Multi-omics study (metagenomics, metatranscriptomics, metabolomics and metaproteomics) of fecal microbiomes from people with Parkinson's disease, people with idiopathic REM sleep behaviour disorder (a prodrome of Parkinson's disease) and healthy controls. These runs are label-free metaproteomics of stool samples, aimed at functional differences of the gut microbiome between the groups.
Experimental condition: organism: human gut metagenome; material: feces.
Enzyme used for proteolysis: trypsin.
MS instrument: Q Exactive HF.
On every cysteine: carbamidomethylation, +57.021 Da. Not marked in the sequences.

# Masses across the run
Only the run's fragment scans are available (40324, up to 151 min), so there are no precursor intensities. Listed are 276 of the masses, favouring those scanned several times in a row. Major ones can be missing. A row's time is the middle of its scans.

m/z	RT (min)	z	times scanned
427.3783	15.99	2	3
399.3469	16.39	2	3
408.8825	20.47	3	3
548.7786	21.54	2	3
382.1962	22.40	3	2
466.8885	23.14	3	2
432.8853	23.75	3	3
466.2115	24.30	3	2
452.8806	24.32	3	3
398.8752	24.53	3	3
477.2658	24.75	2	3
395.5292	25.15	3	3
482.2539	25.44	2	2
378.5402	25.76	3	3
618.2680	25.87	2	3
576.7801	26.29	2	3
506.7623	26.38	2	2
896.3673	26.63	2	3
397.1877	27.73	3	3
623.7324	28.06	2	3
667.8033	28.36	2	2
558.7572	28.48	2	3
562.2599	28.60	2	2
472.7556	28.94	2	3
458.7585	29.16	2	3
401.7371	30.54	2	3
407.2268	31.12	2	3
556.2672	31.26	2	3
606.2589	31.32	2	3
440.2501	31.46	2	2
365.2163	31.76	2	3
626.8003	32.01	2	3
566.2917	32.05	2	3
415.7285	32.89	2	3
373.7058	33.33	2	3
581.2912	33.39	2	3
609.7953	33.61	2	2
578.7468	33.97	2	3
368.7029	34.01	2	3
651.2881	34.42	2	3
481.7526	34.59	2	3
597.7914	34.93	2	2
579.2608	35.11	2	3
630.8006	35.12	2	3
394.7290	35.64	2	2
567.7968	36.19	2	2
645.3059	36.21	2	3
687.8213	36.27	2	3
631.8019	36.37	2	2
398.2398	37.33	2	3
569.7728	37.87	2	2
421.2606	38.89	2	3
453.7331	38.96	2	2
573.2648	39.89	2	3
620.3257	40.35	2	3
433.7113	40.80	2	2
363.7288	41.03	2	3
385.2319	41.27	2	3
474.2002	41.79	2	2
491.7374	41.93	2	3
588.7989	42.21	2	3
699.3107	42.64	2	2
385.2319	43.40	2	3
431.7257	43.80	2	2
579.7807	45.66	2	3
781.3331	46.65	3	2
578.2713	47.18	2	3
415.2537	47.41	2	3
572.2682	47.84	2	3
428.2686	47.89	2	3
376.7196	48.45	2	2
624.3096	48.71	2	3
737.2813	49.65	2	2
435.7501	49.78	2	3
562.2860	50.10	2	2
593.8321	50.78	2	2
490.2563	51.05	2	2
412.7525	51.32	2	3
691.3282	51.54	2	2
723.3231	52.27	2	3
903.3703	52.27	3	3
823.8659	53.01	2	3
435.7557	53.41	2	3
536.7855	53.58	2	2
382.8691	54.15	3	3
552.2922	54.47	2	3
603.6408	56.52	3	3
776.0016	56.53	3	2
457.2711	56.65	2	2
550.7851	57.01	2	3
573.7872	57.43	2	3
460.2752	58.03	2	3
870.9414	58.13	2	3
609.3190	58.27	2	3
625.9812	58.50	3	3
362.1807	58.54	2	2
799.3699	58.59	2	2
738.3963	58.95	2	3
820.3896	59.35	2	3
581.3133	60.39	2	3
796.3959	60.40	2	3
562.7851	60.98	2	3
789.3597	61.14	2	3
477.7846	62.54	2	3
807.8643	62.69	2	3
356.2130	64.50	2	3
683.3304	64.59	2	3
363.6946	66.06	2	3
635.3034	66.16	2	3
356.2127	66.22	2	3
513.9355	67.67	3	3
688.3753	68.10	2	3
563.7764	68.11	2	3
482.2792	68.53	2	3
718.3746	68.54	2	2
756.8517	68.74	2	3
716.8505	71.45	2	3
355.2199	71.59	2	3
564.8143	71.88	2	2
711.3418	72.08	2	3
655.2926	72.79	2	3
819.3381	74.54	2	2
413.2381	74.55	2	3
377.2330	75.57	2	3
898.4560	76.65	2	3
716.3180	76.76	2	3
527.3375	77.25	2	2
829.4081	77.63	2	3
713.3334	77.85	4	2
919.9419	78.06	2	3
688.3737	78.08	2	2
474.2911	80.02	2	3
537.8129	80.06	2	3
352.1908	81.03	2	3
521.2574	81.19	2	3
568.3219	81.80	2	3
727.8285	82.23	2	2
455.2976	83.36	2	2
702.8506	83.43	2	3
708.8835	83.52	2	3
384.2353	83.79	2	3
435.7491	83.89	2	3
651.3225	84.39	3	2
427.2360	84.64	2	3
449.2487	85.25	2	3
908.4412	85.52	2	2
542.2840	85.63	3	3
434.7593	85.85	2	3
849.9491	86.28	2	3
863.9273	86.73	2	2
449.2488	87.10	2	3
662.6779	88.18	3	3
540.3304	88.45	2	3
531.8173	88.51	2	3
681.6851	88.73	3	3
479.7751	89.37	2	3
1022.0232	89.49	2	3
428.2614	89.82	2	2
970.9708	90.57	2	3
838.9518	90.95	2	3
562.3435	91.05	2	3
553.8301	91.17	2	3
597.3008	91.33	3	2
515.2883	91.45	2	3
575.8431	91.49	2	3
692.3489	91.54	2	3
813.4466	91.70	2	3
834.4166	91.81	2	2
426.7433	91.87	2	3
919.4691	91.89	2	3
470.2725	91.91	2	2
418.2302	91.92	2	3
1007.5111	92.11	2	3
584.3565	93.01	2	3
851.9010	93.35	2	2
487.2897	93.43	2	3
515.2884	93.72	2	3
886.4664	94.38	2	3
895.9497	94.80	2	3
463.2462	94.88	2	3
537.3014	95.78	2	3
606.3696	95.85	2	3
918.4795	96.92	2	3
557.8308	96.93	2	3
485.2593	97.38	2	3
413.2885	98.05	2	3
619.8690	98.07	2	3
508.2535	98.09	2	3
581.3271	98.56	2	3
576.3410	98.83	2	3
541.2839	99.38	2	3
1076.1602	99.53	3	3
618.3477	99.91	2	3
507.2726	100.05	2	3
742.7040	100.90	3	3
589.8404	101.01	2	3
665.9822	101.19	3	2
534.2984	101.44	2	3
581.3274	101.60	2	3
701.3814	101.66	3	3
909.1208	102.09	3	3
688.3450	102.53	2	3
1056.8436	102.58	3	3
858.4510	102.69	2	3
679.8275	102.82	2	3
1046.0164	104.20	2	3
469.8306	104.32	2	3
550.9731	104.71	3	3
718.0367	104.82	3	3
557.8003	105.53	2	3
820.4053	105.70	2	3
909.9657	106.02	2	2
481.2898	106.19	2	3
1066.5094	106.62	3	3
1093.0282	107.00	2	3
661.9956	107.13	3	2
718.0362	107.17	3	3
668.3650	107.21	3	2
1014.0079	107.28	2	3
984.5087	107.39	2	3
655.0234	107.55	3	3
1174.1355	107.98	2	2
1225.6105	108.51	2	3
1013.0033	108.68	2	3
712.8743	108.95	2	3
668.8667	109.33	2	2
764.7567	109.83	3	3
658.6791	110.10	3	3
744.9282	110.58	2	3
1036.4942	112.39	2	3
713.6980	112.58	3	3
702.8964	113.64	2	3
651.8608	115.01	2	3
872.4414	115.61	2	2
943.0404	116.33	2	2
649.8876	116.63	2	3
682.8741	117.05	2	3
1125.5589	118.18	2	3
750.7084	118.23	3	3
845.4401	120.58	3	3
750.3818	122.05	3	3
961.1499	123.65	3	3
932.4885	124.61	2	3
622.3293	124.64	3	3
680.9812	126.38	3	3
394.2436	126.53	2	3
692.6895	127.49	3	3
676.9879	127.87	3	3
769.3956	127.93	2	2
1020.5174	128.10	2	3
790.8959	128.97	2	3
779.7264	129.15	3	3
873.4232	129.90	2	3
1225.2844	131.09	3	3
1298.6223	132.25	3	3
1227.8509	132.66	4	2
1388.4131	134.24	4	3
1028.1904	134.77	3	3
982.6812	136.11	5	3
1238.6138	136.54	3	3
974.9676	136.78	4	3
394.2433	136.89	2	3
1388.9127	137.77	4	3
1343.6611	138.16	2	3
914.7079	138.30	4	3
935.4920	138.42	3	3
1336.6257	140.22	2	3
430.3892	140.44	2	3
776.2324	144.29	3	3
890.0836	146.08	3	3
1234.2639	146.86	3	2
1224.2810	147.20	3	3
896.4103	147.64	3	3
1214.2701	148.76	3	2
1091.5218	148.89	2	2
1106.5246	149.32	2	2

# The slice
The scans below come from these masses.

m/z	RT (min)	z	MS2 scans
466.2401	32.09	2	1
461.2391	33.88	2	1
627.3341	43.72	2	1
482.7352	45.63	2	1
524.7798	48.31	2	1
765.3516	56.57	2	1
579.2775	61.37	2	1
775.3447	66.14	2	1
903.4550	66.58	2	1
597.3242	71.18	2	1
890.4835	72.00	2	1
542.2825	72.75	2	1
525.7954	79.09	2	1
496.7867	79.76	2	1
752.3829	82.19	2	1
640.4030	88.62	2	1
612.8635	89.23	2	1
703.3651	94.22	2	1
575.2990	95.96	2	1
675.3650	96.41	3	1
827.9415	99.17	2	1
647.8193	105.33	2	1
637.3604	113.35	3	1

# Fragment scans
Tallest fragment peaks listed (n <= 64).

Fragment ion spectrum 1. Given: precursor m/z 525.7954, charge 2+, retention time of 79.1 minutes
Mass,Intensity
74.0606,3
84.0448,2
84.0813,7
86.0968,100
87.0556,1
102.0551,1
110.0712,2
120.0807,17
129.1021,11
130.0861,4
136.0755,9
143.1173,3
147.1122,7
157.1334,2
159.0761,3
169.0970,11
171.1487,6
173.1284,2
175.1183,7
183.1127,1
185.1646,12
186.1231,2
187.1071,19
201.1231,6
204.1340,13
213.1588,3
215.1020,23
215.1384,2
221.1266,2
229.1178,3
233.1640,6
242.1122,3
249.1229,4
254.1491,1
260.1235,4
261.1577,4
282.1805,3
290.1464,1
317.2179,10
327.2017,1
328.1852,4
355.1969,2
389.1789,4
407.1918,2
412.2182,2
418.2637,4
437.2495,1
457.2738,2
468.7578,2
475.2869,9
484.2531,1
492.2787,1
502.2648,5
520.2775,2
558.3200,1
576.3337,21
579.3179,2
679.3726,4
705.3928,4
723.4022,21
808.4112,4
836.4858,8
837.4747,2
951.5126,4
Best candidate: VDIFTGTLGK - 0.99
Interpreted peaks: 74.0606 T immonium; 84.0813 K-NH3 immonium; 86.0968 L/I immonium; 120.0807 F immonium; 129.1021 y1-H2O; 130.0861 y1-NH3; 147.1122 y1; 159.0761 int TG; 186.1231 y2-H2O; 187.1071 a2; 201.1231 int DI-CO; 204.1340 y2; 215.1020 b2; 215.1384 int TL; 221.1266 int FT-CO; 229.1178 int DI; 233.1640 int IF-CO; 242.1122 int TGT-H2O; 249.1229 int FT; 260.1235 int TGT; 261.1577 int IF; 317.2179 y3; 328.1852 b3; 407.1918 int FTGT; 418.2637 y4; 457.2738 y5-H2O; 475.2869 y5; 558.3200 y6-H2O; 576.3337 y6; 705.3928 y7-H2O; 723.4022 y7; 836.4858 y8; 951.5126 y9

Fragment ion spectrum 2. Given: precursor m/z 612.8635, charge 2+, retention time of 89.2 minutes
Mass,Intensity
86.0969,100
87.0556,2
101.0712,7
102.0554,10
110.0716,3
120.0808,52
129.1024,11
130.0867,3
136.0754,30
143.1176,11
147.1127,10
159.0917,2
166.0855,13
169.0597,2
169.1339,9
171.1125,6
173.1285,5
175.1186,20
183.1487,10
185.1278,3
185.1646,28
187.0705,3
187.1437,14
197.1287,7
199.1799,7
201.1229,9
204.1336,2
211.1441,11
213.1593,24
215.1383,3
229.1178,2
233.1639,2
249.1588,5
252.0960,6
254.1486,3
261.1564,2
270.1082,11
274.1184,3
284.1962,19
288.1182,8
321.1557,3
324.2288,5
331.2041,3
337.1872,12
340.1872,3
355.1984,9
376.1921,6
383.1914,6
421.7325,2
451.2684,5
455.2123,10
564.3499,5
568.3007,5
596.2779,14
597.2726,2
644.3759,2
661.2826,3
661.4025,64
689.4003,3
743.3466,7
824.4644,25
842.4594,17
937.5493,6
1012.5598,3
Best candidate: not identified

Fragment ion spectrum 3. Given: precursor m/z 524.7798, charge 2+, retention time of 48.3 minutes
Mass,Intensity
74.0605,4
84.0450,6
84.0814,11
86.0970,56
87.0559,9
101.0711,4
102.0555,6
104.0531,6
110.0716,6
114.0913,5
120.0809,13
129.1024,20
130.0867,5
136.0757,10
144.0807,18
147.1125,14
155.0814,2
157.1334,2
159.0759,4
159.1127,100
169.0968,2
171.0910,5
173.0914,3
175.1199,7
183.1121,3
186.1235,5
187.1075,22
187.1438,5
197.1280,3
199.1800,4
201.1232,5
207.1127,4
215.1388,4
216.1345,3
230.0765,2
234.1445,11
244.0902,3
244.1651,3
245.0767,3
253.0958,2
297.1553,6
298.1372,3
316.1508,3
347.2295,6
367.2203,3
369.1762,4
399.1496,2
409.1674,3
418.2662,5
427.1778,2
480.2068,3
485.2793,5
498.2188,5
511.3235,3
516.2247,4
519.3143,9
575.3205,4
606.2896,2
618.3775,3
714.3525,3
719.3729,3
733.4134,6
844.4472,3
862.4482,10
Best candidate: SVEDVTALSK - 0.99
Interpreted peaks: 74.0605 T immonium; 84.0450 E-H2O immonium; 84.0814 K-NH3 immonium; 86.0970 L/I immonium; 102.0555 E immonium; 129.1024 y1-H2O; 130.0867 y1-NH3; 147.1125 y1; 155.0814 int TA-H2O; 159.1127 a2; 169.0968 b2-H2O; 173.0914 int TA; 183.1121 int VT-H2O; 187.1075 b2; 201.1232 int VT; 216.1345 y2-H2O; 234.1445 y2; 245.0767 int ED; 298.1372 b3-H2O; 316.1508 b3; 347.2295 y3; 418.2662 y4; 519.3143 y5; 618.3775 y6; 733.4134 y7; 844.4472 y8-H2O; 862.4482 y8

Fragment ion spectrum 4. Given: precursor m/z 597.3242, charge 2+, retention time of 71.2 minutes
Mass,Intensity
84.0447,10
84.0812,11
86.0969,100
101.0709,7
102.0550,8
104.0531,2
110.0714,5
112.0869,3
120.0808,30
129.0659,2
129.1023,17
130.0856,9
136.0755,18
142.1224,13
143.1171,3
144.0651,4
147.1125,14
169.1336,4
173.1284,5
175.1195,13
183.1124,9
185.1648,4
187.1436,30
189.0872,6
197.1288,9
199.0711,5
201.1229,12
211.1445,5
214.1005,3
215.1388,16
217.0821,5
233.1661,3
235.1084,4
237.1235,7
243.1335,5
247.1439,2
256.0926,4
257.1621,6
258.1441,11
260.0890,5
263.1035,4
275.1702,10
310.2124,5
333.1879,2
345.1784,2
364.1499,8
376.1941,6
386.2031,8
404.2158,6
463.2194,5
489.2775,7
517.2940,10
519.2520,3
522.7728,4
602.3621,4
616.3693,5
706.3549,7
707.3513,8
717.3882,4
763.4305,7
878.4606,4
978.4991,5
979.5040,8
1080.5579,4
Best candidate: ITTDFVLEQK - 0.99
Interpreted peaks: 84.0447 E-H2O immonium; 84.0812 K-NH3 immonium; 86.0969 L/I immonium; 101.0709 Q immonium; 102.0550 E immonium; 120.0808 F immonium; 129.1023 y1-H2O; 130.0856 y1-NH3; 147.1125 y1; 187.1436 a2; 189.0872 int TD-CO; 197.1288 b2-H2O; 199.0711 int TD-H2O; 215.1388 b2; 217.0821 int TD; 235.1084 int DF-CO; 243.1335 int LE; 247.1439 int FV; 257.1621 y2-H2O; 258.1441 y2-NH3; 263.1035 int DF; 275.1702 y2; 364.1499 int TDF; 386.2031 y3-H2O; 404.2158 y3; 463.2194 int TDFV; 489.2775 int FVLE; 517.2940 y4; 616.3693 y5; 763.4305 y6; 878.4606 y7; 979.5040 y8; 1080.5579 y9

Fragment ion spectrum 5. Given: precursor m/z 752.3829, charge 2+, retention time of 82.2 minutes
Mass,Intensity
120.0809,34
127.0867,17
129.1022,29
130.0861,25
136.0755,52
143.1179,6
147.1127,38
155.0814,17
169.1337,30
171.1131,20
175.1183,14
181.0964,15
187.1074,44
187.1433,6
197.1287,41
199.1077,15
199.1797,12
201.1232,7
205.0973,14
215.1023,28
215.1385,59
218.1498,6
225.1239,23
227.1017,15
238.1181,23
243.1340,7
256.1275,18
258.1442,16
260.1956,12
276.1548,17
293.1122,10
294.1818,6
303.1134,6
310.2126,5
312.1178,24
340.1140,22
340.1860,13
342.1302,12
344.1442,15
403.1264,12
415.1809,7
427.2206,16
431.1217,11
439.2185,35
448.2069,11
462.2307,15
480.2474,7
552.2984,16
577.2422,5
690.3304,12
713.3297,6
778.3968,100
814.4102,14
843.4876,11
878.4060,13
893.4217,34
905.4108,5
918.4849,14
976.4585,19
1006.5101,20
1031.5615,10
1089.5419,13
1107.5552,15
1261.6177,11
Best candidate: EIGPTLDPEIYEK - 0.50; else ELGPTLDPEIYEK - 0.50
Leucine and isoleucine cannot be told apart here.
Interpreted peaks for the first candidate: 127.0867 int GP-CO; 129.1022 y1-H2O; 130.0861 y1-NH3; 136.0755 Y immonium; 143.1179 int IG-CO; 147.1127 y1; 155.0814 int GP; 171.1131 int IG; 181.0964 int PT-H2O; 199.1077 int PT; 215.1385 a2; 225.1239 b2-H2O; 227.1017 int PE; 238.1181 int GPT-H2O; 243.1340 b2; 256.1275 int GPT; 258.1442 y2-H2O; 276.1548 y2; 293.1122 int YE; 340.1860 int PEI; 342.1302 int DPE; 427.2206 int PTLD; 439.2185 y3; 480.2474 b5-H2O; 552.2984 y4; 778.3968 y6; 893.4217 y7; 1006.5101 y8; 1089.5419 y9-H2O; 1107.5552 y9; 1261.6177 y11

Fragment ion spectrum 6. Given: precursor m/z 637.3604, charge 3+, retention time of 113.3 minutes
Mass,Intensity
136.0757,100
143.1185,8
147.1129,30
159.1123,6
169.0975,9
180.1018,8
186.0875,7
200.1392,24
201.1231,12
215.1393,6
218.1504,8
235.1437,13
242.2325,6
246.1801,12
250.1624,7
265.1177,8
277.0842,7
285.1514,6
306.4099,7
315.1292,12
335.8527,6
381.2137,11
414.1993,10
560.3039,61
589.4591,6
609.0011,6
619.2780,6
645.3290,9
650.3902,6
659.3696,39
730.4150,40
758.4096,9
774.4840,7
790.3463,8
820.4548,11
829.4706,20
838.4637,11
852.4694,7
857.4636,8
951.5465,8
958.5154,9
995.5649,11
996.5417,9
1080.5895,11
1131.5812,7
Best candidate: APLPGTITSIEVAVGQEVK at M+1 - 0.99
Interpreted peaks: 147.1129 y1; 169.0975 b2; 186.0875 int GQ; 201.1231 int SI; 215.1393 int TI; 246.1801 y2; 285.1514 int VGQ; 315.1292 int GQE; 414.1993 int VGQE; 560.3039 y5; 650.3902 b7; 659.3696 y6; 730.4150 y7; 820.4548 b9-H2O; 829.4706 y8; 838.4637 b9; 951.5465 b10; 958.5154 y9; 1080.5895 b11

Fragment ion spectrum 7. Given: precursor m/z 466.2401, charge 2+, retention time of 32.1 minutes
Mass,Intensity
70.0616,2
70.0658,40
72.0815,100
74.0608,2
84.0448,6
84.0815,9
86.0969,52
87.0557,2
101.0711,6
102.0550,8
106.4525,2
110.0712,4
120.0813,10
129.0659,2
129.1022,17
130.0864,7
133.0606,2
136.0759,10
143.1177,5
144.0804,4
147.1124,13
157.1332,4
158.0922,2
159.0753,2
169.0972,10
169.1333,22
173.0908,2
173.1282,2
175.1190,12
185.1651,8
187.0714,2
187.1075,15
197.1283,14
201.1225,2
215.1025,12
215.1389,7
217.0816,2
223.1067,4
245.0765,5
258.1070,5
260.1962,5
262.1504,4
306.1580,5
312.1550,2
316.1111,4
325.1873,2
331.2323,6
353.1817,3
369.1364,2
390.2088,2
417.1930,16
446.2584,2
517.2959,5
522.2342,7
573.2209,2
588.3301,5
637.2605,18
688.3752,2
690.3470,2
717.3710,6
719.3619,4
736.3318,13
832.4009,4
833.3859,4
Best candidate: VDEAADALK - 0.99
Interpreted peaks: 72.0815 V immonium; 84.0448 E-H2O immonium; 84.0815 K-NH3 immonium; 86.0969 L/I immonium; 102.0550 E immonium; 129.1022 y1-H2O; 130.0864 y1-NH3; 147.1124 y1; 159.0753 int AD-CO; 187.0714 int AD; 187.1075 a2; 215.1025 b2; 217.0816 int DE-CO; 245.0765 int DE; 258.1070 int AAD; 260.1962 y2; 316.1111 int DEA; 331.2323 y3; 446.2584 y4; 517.2959 y5; 588.3301 y6; 717.3710 y7; 832.4009 y8

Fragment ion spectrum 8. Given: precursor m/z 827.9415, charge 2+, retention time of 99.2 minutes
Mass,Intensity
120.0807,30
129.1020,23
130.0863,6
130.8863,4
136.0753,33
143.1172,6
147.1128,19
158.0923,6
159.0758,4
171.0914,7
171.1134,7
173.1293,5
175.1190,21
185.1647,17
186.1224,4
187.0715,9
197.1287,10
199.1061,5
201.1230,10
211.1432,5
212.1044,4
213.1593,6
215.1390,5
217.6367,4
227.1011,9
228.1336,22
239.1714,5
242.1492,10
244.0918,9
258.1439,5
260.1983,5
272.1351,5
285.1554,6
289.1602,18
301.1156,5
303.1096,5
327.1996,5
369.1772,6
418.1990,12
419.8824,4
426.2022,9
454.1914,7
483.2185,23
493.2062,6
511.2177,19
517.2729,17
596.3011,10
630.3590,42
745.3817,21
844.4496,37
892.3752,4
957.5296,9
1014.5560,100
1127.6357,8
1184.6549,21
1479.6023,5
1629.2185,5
Best candidate: LGGENGIGIVDIVENR - 0.98
Interpreted peaks: 143.1172 a2; 158.0923 y1-NH3; 159.0758 int GE-CO; 171.1134 b2; 175.1190 y1; 185.1647 int IV-CO; 187.0715 int GE; 213.1593 int IV; 228.1336 b3; 244.0918 int EN; 272.1351 y2-NH3; 285.1554 int NGI; 289.1602 y2; 301.1156 int GEN; 418.1990 y3; 454.1914 b5-NH3; 511.2177 b6-NH3; 517.2729 y4; 630.3590 y5; 745.3817 y6; 844.4496 y7; 957.5296 y8; 1014.5560 y9; 1127.6357 y10; 1184.6549 y11

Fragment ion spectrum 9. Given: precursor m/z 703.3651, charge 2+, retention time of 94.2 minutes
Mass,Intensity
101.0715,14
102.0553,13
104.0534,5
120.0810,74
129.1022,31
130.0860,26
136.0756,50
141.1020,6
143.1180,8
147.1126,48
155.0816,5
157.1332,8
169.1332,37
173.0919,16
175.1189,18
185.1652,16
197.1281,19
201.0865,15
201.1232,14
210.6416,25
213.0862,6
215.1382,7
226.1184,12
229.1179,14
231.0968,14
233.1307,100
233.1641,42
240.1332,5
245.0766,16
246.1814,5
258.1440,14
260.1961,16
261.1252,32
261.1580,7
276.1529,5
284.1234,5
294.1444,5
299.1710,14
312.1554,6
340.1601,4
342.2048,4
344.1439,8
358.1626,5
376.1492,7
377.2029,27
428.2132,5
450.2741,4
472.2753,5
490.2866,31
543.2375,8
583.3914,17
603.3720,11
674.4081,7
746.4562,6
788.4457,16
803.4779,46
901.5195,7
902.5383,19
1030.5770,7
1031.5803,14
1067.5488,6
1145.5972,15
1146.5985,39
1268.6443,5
Best candidate: M[+15.9949]LDELNAILTEK - 0.99
Interpreted peaks: 102.0553 E immonium; 104.0534 M immonium; 129.1022 y1-H2O; 130.0860 y1-NH3; 147.1126 y1; 197.1281 b2-CH4SO; 233.1307 a2; 258.1440 y2-H2O; 261.1252 b2; 276.1529 y2; 299.1710 int LNA; 312.1554 b3-CH4SO; 358.1626 int LDE; 376.1492 b3; 377.2029 y3; 428.2132 int ELNA; 472.2753 y4-H2O; 490.2866 y4; 603.3720 y5; 674.4081 y6; 788.4457 y7; 901.5195 y8; 1030.5770 y9; 1145.5972 y10

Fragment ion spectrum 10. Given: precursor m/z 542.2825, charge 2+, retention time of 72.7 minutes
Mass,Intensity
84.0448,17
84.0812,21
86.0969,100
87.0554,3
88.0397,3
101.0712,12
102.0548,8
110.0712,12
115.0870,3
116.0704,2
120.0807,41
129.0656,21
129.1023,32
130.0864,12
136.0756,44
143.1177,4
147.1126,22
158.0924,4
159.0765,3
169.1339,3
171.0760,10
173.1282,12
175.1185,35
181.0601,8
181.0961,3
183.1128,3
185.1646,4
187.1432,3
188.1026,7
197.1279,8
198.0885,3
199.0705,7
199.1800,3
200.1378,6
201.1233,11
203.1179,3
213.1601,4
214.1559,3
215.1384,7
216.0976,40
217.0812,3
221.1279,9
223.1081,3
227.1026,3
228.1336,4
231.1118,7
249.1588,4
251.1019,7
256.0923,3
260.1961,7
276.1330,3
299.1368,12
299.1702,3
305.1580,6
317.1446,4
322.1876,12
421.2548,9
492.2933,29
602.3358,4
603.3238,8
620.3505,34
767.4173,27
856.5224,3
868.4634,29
Best candidate: TNTFQAVFR - 0.99
Interpreted peaks: 84.0448 Q-NH3 immonium; 87.0554 N immonium; 101.0712 Q immonium; 120.0807 F immonium; 158.0924 y1-NH3; 175.1185 y1; 188.1026 a2; 198.0885 b2-H2O; 199.0705 b2-NH3; 216.0976 b2; 299.1368 b3-H2O; 299.1702 int QAV; 305.1580 y2-NH3; 317.1446 b3; 322.1876 y2; 421.2548 y3; 492.2933 y4; 603.3238 y5-NH3; 620.3505 y5; 767.4173 y6; 868.4634 y7

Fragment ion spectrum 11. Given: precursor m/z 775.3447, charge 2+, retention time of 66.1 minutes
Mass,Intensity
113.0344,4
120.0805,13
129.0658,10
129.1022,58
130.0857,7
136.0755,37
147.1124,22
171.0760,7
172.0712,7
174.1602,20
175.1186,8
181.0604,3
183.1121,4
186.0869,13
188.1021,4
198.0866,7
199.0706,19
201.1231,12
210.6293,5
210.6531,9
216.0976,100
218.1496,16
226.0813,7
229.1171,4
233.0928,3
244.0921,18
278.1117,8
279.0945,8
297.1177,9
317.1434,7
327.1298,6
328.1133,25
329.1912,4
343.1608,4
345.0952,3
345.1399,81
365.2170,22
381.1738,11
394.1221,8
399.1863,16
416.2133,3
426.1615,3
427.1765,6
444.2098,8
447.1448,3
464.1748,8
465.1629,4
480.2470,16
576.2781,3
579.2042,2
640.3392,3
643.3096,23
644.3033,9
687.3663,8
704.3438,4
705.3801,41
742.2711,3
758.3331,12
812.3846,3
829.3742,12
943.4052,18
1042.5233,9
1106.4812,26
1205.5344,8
Best candidate: TNEVYNADYDFAK - 0.99
Interpreted peaks: 120.0805 F immonium; 129.1022 y1-H2O; 130.0857 y1-NH3; 136.0755 Y immonium; 147.1124 y1; 186.0869 int NA; 188.1021 a2; 198.0866 b2-H2O; 199.0706 b2-NH3; 201.1231 y2-NH3; 216.0976 b2; 218.1496 y2; 226.0813 int NE-H2O; 229.1171 int EV; 244.0921 int NE; 278.1117 int YN; 279.0945 int DY; 317.1434 a3; 327.1298 b3-H2O; 328.1133 b3-NH3; 343.1608 int NEV; 345.1399 b3; 365.2170 y3; 394.1221 int DYD; 416.2133 a4; 426.1615 int YDF; 427.1765 b4-NH3; 444.2098 b4; 464.1748 int YNAD; 465.1629 int ADYD; 480.2470 y4; 643.3096 y5; 644.3033 y5 isotope; 758.3331 y6; 829.3742 y7; 943.4052 y8; 1106.4812 y9; 1205.5344 y10

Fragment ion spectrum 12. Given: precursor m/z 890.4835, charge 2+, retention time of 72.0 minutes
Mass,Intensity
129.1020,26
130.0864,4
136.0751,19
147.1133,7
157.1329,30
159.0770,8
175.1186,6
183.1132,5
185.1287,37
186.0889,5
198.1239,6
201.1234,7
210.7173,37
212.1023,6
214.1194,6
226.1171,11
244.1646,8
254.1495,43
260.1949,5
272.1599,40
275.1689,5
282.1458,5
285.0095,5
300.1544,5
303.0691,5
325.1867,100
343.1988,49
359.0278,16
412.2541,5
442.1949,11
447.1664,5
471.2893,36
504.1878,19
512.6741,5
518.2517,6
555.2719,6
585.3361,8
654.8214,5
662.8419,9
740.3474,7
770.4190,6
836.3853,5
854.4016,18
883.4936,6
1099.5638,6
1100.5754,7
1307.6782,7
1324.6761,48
Best candidate: AISAIPQSEINANPNIK - 0.99
Interpreted peaks: 129.1020 y1-H2O; 130.0864 y1-NH3; 147.1133 y1; 157.1329 a2; 159.0770 int SA; 183.1132 int IS-H2O; 185.1287 b2; 186.0889 int NA; 198.1239 int PQ-CO; 201.1234 int IS; 212.1023 int NP; 226.1171 int PQ; 244.1646 a3; 254.1495 b3-H2O; 260.1949 y2; 272.1599 b3; 325.1867 b4-H2O; 343.1988 b4; 442.1949 int PQSE; 471.2893 y4; 555.2719 int PQSEI; 585.3361 y5; 662.8419 y12^2+; 770.4190 y7; 883.4936 y8; 1099.5638 y10; 1100.5754 y10 isotope; 1307.6782 y12-NH3; 1324.6761 y12

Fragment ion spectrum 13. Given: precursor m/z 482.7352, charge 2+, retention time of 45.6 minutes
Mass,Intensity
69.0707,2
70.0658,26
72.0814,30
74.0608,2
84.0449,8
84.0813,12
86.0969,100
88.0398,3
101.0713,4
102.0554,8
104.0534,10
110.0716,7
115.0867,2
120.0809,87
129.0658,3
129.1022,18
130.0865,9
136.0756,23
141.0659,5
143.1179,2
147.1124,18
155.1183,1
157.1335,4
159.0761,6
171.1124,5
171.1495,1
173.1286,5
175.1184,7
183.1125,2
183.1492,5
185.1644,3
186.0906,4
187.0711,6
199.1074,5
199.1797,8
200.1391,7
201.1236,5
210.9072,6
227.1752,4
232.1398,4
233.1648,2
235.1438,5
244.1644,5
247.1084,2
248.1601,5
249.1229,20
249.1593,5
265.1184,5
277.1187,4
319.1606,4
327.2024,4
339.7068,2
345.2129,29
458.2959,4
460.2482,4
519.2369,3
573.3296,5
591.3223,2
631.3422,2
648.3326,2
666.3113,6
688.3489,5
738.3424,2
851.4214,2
Best candidate: FEDDIPTK - 0.99
Interpreted peaks: 70.0658 P immonium; 74.0608 T immonium; 84.0449 E-H2O immonium; 84.0813 K-NH3 immonium; 86.0969 L/I immonium; 88.0398 D immonium; 102.0554 E immonium; 120.0809 F immonium; 129.1022 y1-H2O; 130.0865 y1-NH3; 147.1124 y1; 171.1124 int PT-CO; 199.1074 int PT; 248.1601 y2; 249.1229 a2; 277.1187 b2; 327.2024 y3-H2O; 345.2129 y3; 458.2959 y4; 573.3296 y5; 688.3489 y6

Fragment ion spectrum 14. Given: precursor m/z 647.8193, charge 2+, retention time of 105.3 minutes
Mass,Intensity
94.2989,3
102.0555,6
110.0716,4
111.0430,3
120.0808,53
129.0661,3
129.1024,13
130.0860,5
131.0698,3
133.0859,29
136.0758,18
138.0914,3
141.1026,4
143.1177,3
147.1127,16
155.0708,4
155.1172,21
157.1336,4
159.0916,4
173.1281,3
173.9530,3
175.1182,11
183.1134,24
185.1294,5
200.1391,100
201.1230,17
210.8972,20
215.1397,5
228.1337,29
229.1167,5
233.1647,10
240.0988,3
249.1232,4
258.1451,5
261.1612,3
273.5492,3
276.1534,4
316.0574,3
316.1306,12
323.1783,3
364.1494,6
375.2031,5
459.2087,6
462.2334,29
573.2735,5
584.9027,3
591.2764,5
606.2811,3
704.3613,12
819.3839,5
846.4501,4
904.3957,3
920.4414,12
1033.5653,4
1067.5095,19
Best candidate: NLFTDLEWEK - 0.99
Interpreted peaks: 102.0555 E immonium; 120.0808 F immonium; 129.1024 y1-H2O; 130.0860 y1-NH3; 147.1127 y1; 159.0916 W immonium; 200.1391 a2; 201.1230 int DL-CO; 228.1337 b2; 229.1167 int DL; 233.1647 int LF-CO; 249.1232 int FT; 258.1451 y2-H2O; 261.1612 int LF; 276.1534 y2; 316.1306 int EW; 364.1494 int FTD; 375.2031 b3; 459.2087 int TDLE; 462.2334 y3; 573.2735 b5-H2O; 591.2764 b5; 704.3613 b6; 819.3839 y6; 920.4414 y7; 1067.5095 y8

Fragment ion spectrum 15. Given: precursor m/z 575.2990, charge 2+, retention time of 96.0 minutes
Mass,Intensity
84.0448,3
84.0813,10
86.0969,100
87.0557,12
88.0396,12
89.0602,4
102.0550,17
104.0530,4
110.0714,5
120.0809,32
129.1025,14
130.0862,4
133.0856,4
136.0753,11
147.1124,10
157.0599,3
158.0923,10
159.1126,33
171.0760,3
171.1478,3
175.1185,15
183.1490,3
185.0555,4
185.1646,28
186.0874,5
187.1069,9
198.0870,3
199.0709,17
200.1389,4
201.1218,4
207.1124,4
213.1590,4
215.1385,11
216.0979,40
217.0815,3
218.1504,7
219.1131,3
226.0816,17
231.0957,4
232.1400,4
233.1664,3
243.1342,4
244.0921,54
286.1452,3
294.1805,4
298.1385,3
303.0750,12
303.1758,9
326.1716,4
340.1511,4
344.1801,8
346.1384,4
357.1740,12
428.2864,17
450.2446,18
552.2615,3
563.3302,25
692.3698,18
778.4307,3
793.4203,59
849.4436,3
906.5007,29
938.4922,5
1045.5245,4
Best candidate: NEITELFAGR - 0.99
Interpreted peaks: 84.0448 E-H2O immonium; 86.0969 L/I immonium; 87.0557 a1; 102.0550 E immonium; 120.0809 F immonium; 158.0923 y1-NH3; 175.1185 y1; 215.1385 int IT; 216.0979 a2; 219.1131 int FA; 226.0816 b2-H2O; 231.0957 int TE; 232.1400 y2; 243.1342 int EI; 244.0921 b2; 303.1758 y3; 326.1716 int EIT-H2O; 340.1511 b3-NH3; 344.1801 int EIT; 357.1740 b3; 450.2446 y4; 563.3302 y5; 692.3698 y6; 793.4203 y7; 906.5007 y8

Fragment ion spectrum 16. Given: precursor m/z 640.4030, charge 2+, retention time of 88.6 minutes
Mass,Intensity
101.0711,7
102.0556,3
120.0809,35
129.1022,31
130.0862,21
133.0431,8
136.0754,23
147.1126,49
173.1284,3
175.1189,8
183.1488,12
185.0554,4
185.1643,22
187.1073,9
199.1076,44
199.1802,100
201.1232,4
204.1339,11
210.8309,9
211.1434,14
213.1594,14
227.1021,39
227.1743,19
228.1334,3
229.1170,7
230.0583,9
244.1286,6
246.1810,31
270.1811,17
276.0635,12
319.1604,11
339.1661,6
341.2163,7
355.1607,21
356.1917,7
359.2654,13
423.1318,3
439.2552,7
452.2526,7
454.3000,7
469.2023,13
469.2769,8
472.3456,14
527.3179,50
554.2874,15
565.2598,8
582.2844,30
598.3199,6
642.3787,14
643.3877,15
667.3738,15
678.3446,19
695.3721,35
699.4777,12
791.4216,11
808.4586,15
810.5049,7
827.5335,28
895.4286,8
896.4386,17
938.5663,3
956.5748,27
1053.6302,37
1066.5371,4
Best candidate: IIPEQNLLIVK - 0.99
Interpreted peaks: 101.0711 Q immonium; 102.0556 E immonium; 129.1022 y1-H2O; 130.0862 y1-NH3; 147.1126 y1; 183.1488 int IP-CO; 185.1643 int IV-CO; 199.1076 int PE-CO; 199.1802 a2; 211.1434 int IP; 213.1594 int IV; 227.1021 int PE; 227.1743 b2; 228.1334 int NL; 246.1810 y2; 341.2163 int NLL; 355.1607 int PEQ; 356.1917 int QNL; 359.2654 y3; 454.3000 int NLLI; 469.2023 int PEQN; 469.2769 int QNLL; 472.3456 y4; 527.3179 y9^2+; 582.2844 int PEQNL; 667.3738 a6; 678.3446 b6-NH3; 695.3721 b6; 699.4777 y6; 791.4216 b7-NH3; 808.4586 b7; 810.5049 y7-NH3; 827.5335 y7; 938.5663 y8-H2O; 956.5748 y8; 1053.6302 y9

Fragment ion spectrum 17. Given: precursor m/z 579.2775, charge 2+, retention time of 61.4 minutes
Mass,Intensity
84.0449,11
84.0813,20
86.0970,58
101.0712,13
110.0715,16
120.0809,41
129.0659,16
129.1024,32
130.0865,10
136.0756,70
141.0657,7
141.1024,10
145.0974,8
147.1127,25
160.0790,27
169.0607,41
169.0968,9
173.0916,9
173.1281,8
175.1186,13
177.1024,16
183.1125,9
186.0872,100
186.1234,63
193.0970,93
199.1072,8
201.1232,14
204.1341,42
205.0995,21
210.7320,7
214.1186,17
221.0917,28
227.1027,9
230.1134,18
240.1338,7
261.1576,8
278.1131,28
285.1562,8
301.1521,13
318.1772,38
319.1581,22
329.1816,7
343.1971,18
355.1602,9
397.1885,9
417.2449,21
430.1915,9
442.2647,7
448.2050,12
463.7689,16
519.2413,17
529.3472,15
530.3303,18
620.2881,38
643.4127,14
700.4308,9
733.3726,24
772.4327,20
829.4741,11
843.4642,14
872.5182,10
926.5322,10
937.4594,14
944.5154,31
Best candidate: GYGFITAEDGK - 0.99
Interpreted peaks: 84.0449 E-H2O immonium; 84.0813 K-NH3 immonium; 86.0970 L/I immonium; 120.0809 F immonium; 129.1024 y1-H2O; 130.0865 y1-NH3; 136.0756 Y immonium; 145.0974 int TA-CO; 147.1127 y1; 173.0916 int TA; 177.1024 int GF-CO; 186.1234 y2-H2O; 193.0970 a2; 204.1341 y2; 205.0995 int GF; 221.0917 b2; 261.1576 int FI; 278.1131 b3; 301.1521 y3-H2O; 319.1581 y3; 430.1915 y4-H2O; 448.2050 y4; 519.2413 y5; 620.2881 y6; 733.3726 y7; 937.4594 y9
Further peaks fit a co-eluting peptide: GQVTQLLVNGK, charge 2, m/z 578.84; its peaks: 186.0872 b2; 285.1562 b3; 318.1772 y3; 417.2449 y4; 530.3303 y5; 643.4127 y6; 872.5182 y8

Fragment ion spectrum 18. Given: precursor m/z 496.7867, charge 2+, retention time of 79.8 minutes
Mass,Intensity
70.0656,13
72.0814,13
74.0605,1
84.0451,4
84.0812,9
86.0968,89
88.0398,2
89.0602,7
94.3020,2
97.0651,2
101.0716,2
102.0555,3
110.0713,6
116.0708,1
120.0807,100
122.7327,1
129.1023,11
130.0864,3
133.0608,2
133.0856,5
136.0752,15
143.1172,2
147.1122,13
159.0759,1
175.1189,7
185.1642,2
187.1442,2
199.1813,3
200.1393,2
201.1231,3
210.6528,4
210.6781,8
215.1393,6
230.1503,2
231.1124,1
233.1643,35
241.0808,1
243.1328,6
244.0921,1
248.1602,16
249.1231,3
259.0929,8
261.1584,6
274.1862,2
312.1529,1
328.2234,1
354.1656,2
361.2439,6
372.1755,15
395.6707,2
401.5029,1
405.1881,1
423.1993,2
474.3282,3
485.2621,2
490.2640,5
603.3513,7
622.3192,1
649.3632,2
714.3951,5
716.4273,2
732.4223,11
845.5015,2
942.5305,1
Best candidate: FLEELITK - 0.99
Interpreted peaks: 74.0605 T immonium; 84.0451 E-H2O immonium; 84.0812 K-NH3 immonium; 86.0968 L/I immonium; 102.0555 E immonium; 120.0807 F immonium; 129.1023 y1-H2O; 130.0864 y1-NH3; 147.1122 y1; 187.1442 int IT-CO; 215.1393 int IT; 230.1503 y2-H2O; 233.1643 a2; 241.0808 int EE-H2O; 243.1328 int LE; 248.1602 y2; 259.0929 int EE; 261.1584 b2; 328.2234 int LIT; 354.1656 int LEE-H2O; 361.2439 y3; 372.1755 int LEE; 474.3282 y4; 485.2621 int LEEL; 714.3951 y6-H2O; 732.4223 y6; 845.5015 y7

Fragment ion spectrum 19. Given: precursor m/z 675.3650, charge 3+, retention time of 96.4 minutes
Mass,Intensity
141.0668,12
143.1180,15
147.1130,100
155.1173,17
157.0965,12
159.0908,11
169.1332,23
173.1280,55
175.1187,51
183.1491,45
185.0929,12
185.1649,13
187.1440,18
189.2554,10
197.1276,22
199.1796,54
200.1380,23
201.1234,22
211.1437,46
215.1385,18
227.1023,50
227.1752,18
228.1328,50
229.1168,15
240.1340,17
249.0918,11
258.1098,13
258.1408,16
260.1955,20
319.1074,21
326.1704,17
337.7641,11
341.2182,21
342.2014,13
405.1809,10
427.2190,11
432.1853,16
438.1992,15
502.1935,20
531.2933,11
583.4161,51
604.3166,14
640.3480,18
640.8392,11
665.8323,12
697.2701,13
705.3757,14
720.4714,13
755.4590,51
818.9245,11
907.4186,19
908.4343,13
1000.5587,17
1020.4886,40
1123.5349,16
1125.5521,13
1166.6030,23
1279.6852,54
Best candidate: LSGM[+15.9949]NLIIDDTDHPLIIK - 0.99
Interpreted peaks: 147.1130 y1; 173.1280 a2; 187.1440 y3^2+; 201.1234 b2; 240.1340 b3-H2O; 258.1408 b3; 260.1955 y2; 319.1074 int GM[+15.9949]N; 341.2182 int NLI; 342.2014 int IID; 405.1809 b4; 432.1853 int GM[+15.9949]NL; 502.1935 b5-NH3; 583.4161 y5; 640.3480 y11^2+; 640.8392 y11^2+ isotope; 720.4714 y6; 1166.6030 y10; 1279.6852 y11

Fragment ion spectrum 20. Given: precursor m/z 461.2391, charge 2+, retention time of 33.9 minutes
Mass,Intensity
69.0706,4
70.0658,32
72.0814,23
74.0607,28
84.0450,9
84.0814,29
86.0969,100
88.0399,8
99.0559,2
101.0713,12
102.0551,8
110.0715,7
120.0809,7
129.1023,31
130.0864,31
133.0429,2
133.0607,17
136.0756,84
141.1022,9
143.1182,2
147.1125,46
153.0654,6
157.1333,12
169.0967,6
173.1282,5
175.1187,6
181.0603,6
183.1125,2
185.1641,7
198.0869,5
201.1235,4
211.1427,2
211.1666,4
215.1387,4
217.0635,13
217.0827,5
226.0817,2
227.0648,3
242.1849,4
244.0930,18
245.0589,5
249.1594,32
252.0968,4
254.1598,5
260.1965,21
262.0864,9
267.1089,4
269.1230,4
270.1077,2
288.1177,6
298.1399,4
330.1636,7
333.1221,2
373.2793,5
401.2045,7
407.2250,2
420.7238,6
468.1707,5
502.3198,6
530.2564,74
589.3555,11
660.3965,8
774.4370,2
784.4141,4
Best candidate: M[+15.9949]NASEIIK - 0.99
Interpreted peaks: 84.0450 E-H2O immonium; 84.0814 K-NH3 immonium; 86.0969 L/I immonium; 102.0551 E immonium; 129.1023 y1-H2O; 130.0864 y1-NH3; 147.1125 y1; 198.0869 b2-CH4SO; 242.1849 y2-H2O; 245.0589 b2-NH3; 260.1965 y2; 262.0864 b2; 269.1230 b3-CH4SO; 270.1077 int ASE-H2O; 288.1177 int ASE; 330.1636 int SEI; 333.1221 b3; 373.2793 y3; 401.2045 int ASEI; 502.3198 y4; 589.3555 y5; 660.3965 y6; 774.4370 y7

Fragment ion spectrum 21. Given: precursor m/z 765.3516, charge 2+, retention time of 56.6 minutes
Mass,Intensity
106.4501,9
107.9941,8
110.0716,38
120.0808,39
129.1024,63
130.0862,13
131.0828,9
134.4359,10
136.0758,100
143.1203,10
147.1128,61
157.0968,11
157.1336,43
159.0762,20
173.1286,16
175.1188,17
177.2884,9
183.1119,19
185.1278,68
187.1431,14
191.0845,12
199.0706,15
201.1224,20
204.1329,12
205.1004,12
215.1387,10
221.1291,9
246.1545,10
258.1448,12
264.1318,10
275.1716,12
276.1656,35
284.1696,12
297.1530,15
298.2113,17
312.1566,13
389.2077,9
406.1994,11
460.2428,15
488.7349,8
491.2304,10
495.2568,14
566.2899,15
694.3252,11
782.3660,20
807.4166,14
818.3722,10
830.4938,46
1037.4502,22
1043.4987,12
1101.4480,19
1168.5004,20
Best candidate: ALIMGM[+15.9949]DSEAGYQK - 0.98
Interpreted peaks: 129.1024 y1-H2O; 130.0862 y1-NH3; 136.0758 Y immonium; 147.1128 y1; 157.1336 a2; 185.1278 b2; 258.1448 y2-NH3; 275.1716 y2; 298.2113 b3; 495.2568 y4; 566.2899 y5; 782.3660 y7; 1037.4502 y10-CH4SO; 1101.4480 y10; 1168.5004 y11-CH4SO

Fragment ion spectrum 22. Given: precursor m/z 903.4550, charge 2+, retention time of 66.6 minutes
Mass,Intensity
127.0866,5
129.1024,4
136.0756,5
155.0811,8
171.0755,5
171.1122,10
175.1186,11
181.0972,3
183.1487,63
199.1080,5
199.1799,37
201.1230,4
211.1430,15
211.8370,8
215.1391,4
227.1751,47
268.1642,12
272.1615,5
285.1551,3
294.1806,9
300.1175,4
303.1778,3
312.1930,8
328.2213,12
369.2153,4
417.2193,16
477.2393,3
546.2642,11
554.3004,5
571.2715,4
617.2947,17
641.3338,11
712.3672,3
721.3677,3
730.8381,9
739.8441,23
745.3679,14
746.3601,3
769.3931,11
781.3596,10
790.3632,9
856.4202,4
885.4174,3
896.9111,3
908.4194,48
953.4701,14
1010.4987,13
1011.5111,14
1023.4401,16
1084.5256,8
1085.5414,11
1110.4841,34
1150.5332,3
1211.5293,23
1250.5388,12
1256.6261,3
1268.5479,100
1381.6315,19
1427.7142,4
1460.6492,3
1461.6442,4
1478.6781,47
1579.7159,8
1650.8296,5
Best candidate: no reliable match

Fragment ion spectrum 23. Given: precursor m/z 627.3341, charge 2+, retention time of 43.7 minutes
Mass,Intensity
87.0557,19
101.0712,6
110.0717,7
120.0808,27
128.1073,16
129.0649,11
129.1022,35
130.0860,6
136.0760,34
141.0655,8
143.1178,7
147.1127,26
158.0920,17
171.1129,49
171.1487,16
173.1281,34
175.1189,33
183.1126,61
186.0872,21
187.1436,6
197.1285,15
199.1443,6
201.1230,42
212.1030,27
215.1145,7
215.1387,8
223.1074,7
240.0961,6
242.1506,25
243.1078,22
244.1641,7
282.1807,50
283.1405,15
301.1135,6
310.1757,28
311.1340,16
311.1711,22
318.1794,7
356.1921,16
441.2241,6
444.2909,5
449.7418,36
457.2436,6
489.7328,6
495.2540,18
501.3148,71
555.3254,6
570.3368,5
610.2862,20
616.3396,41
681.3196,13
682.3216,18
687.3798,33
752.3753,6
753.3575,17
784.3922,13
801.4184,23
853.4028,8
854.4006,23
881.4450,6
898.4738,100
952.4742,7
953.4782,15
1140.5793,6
Best candidate: VTVVTAADGQYK at M+2 - 0.99
Interpreted peaks: 101.0712 Q immonium; 129.1022 y1-H2O; 130.0860 y1-NH3; 136.0760 Y immonium; 147.1127 y1; 173.1281 a2; 183.1126 b2-H2O; 201.1230 b2; 282.1807 b3-H2O; 301.1135 int DGQ; 310.1757 y2; 495.2540 y4; 610.2862 y5; 681.3196 y6; 682.3216 y6 isotope; 853.4028 y8; 854.4006 y8 isotope; 952.4742 y9; 953.4782 y9 isotope

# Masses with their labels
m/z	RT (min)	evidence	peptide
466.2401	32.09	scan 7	VDEAADALK
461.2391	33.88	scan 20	M[+15.9949]NASEIIK
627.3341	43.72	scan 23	VTVVTAADGQYK at M+2
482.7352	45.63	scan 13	FEDDIPTK
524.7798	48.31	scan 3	SVEDVTALSK
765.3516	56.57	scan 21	ALIMGM[+15.9949]DSEAGYQK
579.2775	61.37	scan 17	GYGFITAEDGK
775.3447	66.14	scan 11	TNEVYNADYDFAK
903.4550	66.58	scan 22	unlabelled
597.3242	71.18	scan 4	ITTDFVLEQK
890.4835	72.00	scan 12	AISAIPQSEINANPNIK
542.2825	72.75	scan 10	TNTFQAVFR
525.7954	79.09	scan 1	VDIFTGTLGK
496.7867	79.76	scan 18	FLEELITK
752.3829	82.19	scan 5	EIGPTLDPEIYEK (I or L uncertain)
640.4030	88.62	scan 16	IIPEQNLLIVK
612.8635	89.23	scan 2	unlabelled
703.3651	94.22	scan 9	M[+15.9949]LDELNAILTEK
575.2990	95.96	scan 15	NEITELFAGR
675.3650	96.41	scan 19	LSGM[+15.9949]NLIIDDTDHPLIIK
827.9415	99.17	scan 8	LGGENGIGIVDIVENR
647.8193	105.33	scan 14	NLFTDLEWEK
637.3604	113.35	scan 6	APLPGTITSIEVAVGQEVK at M+1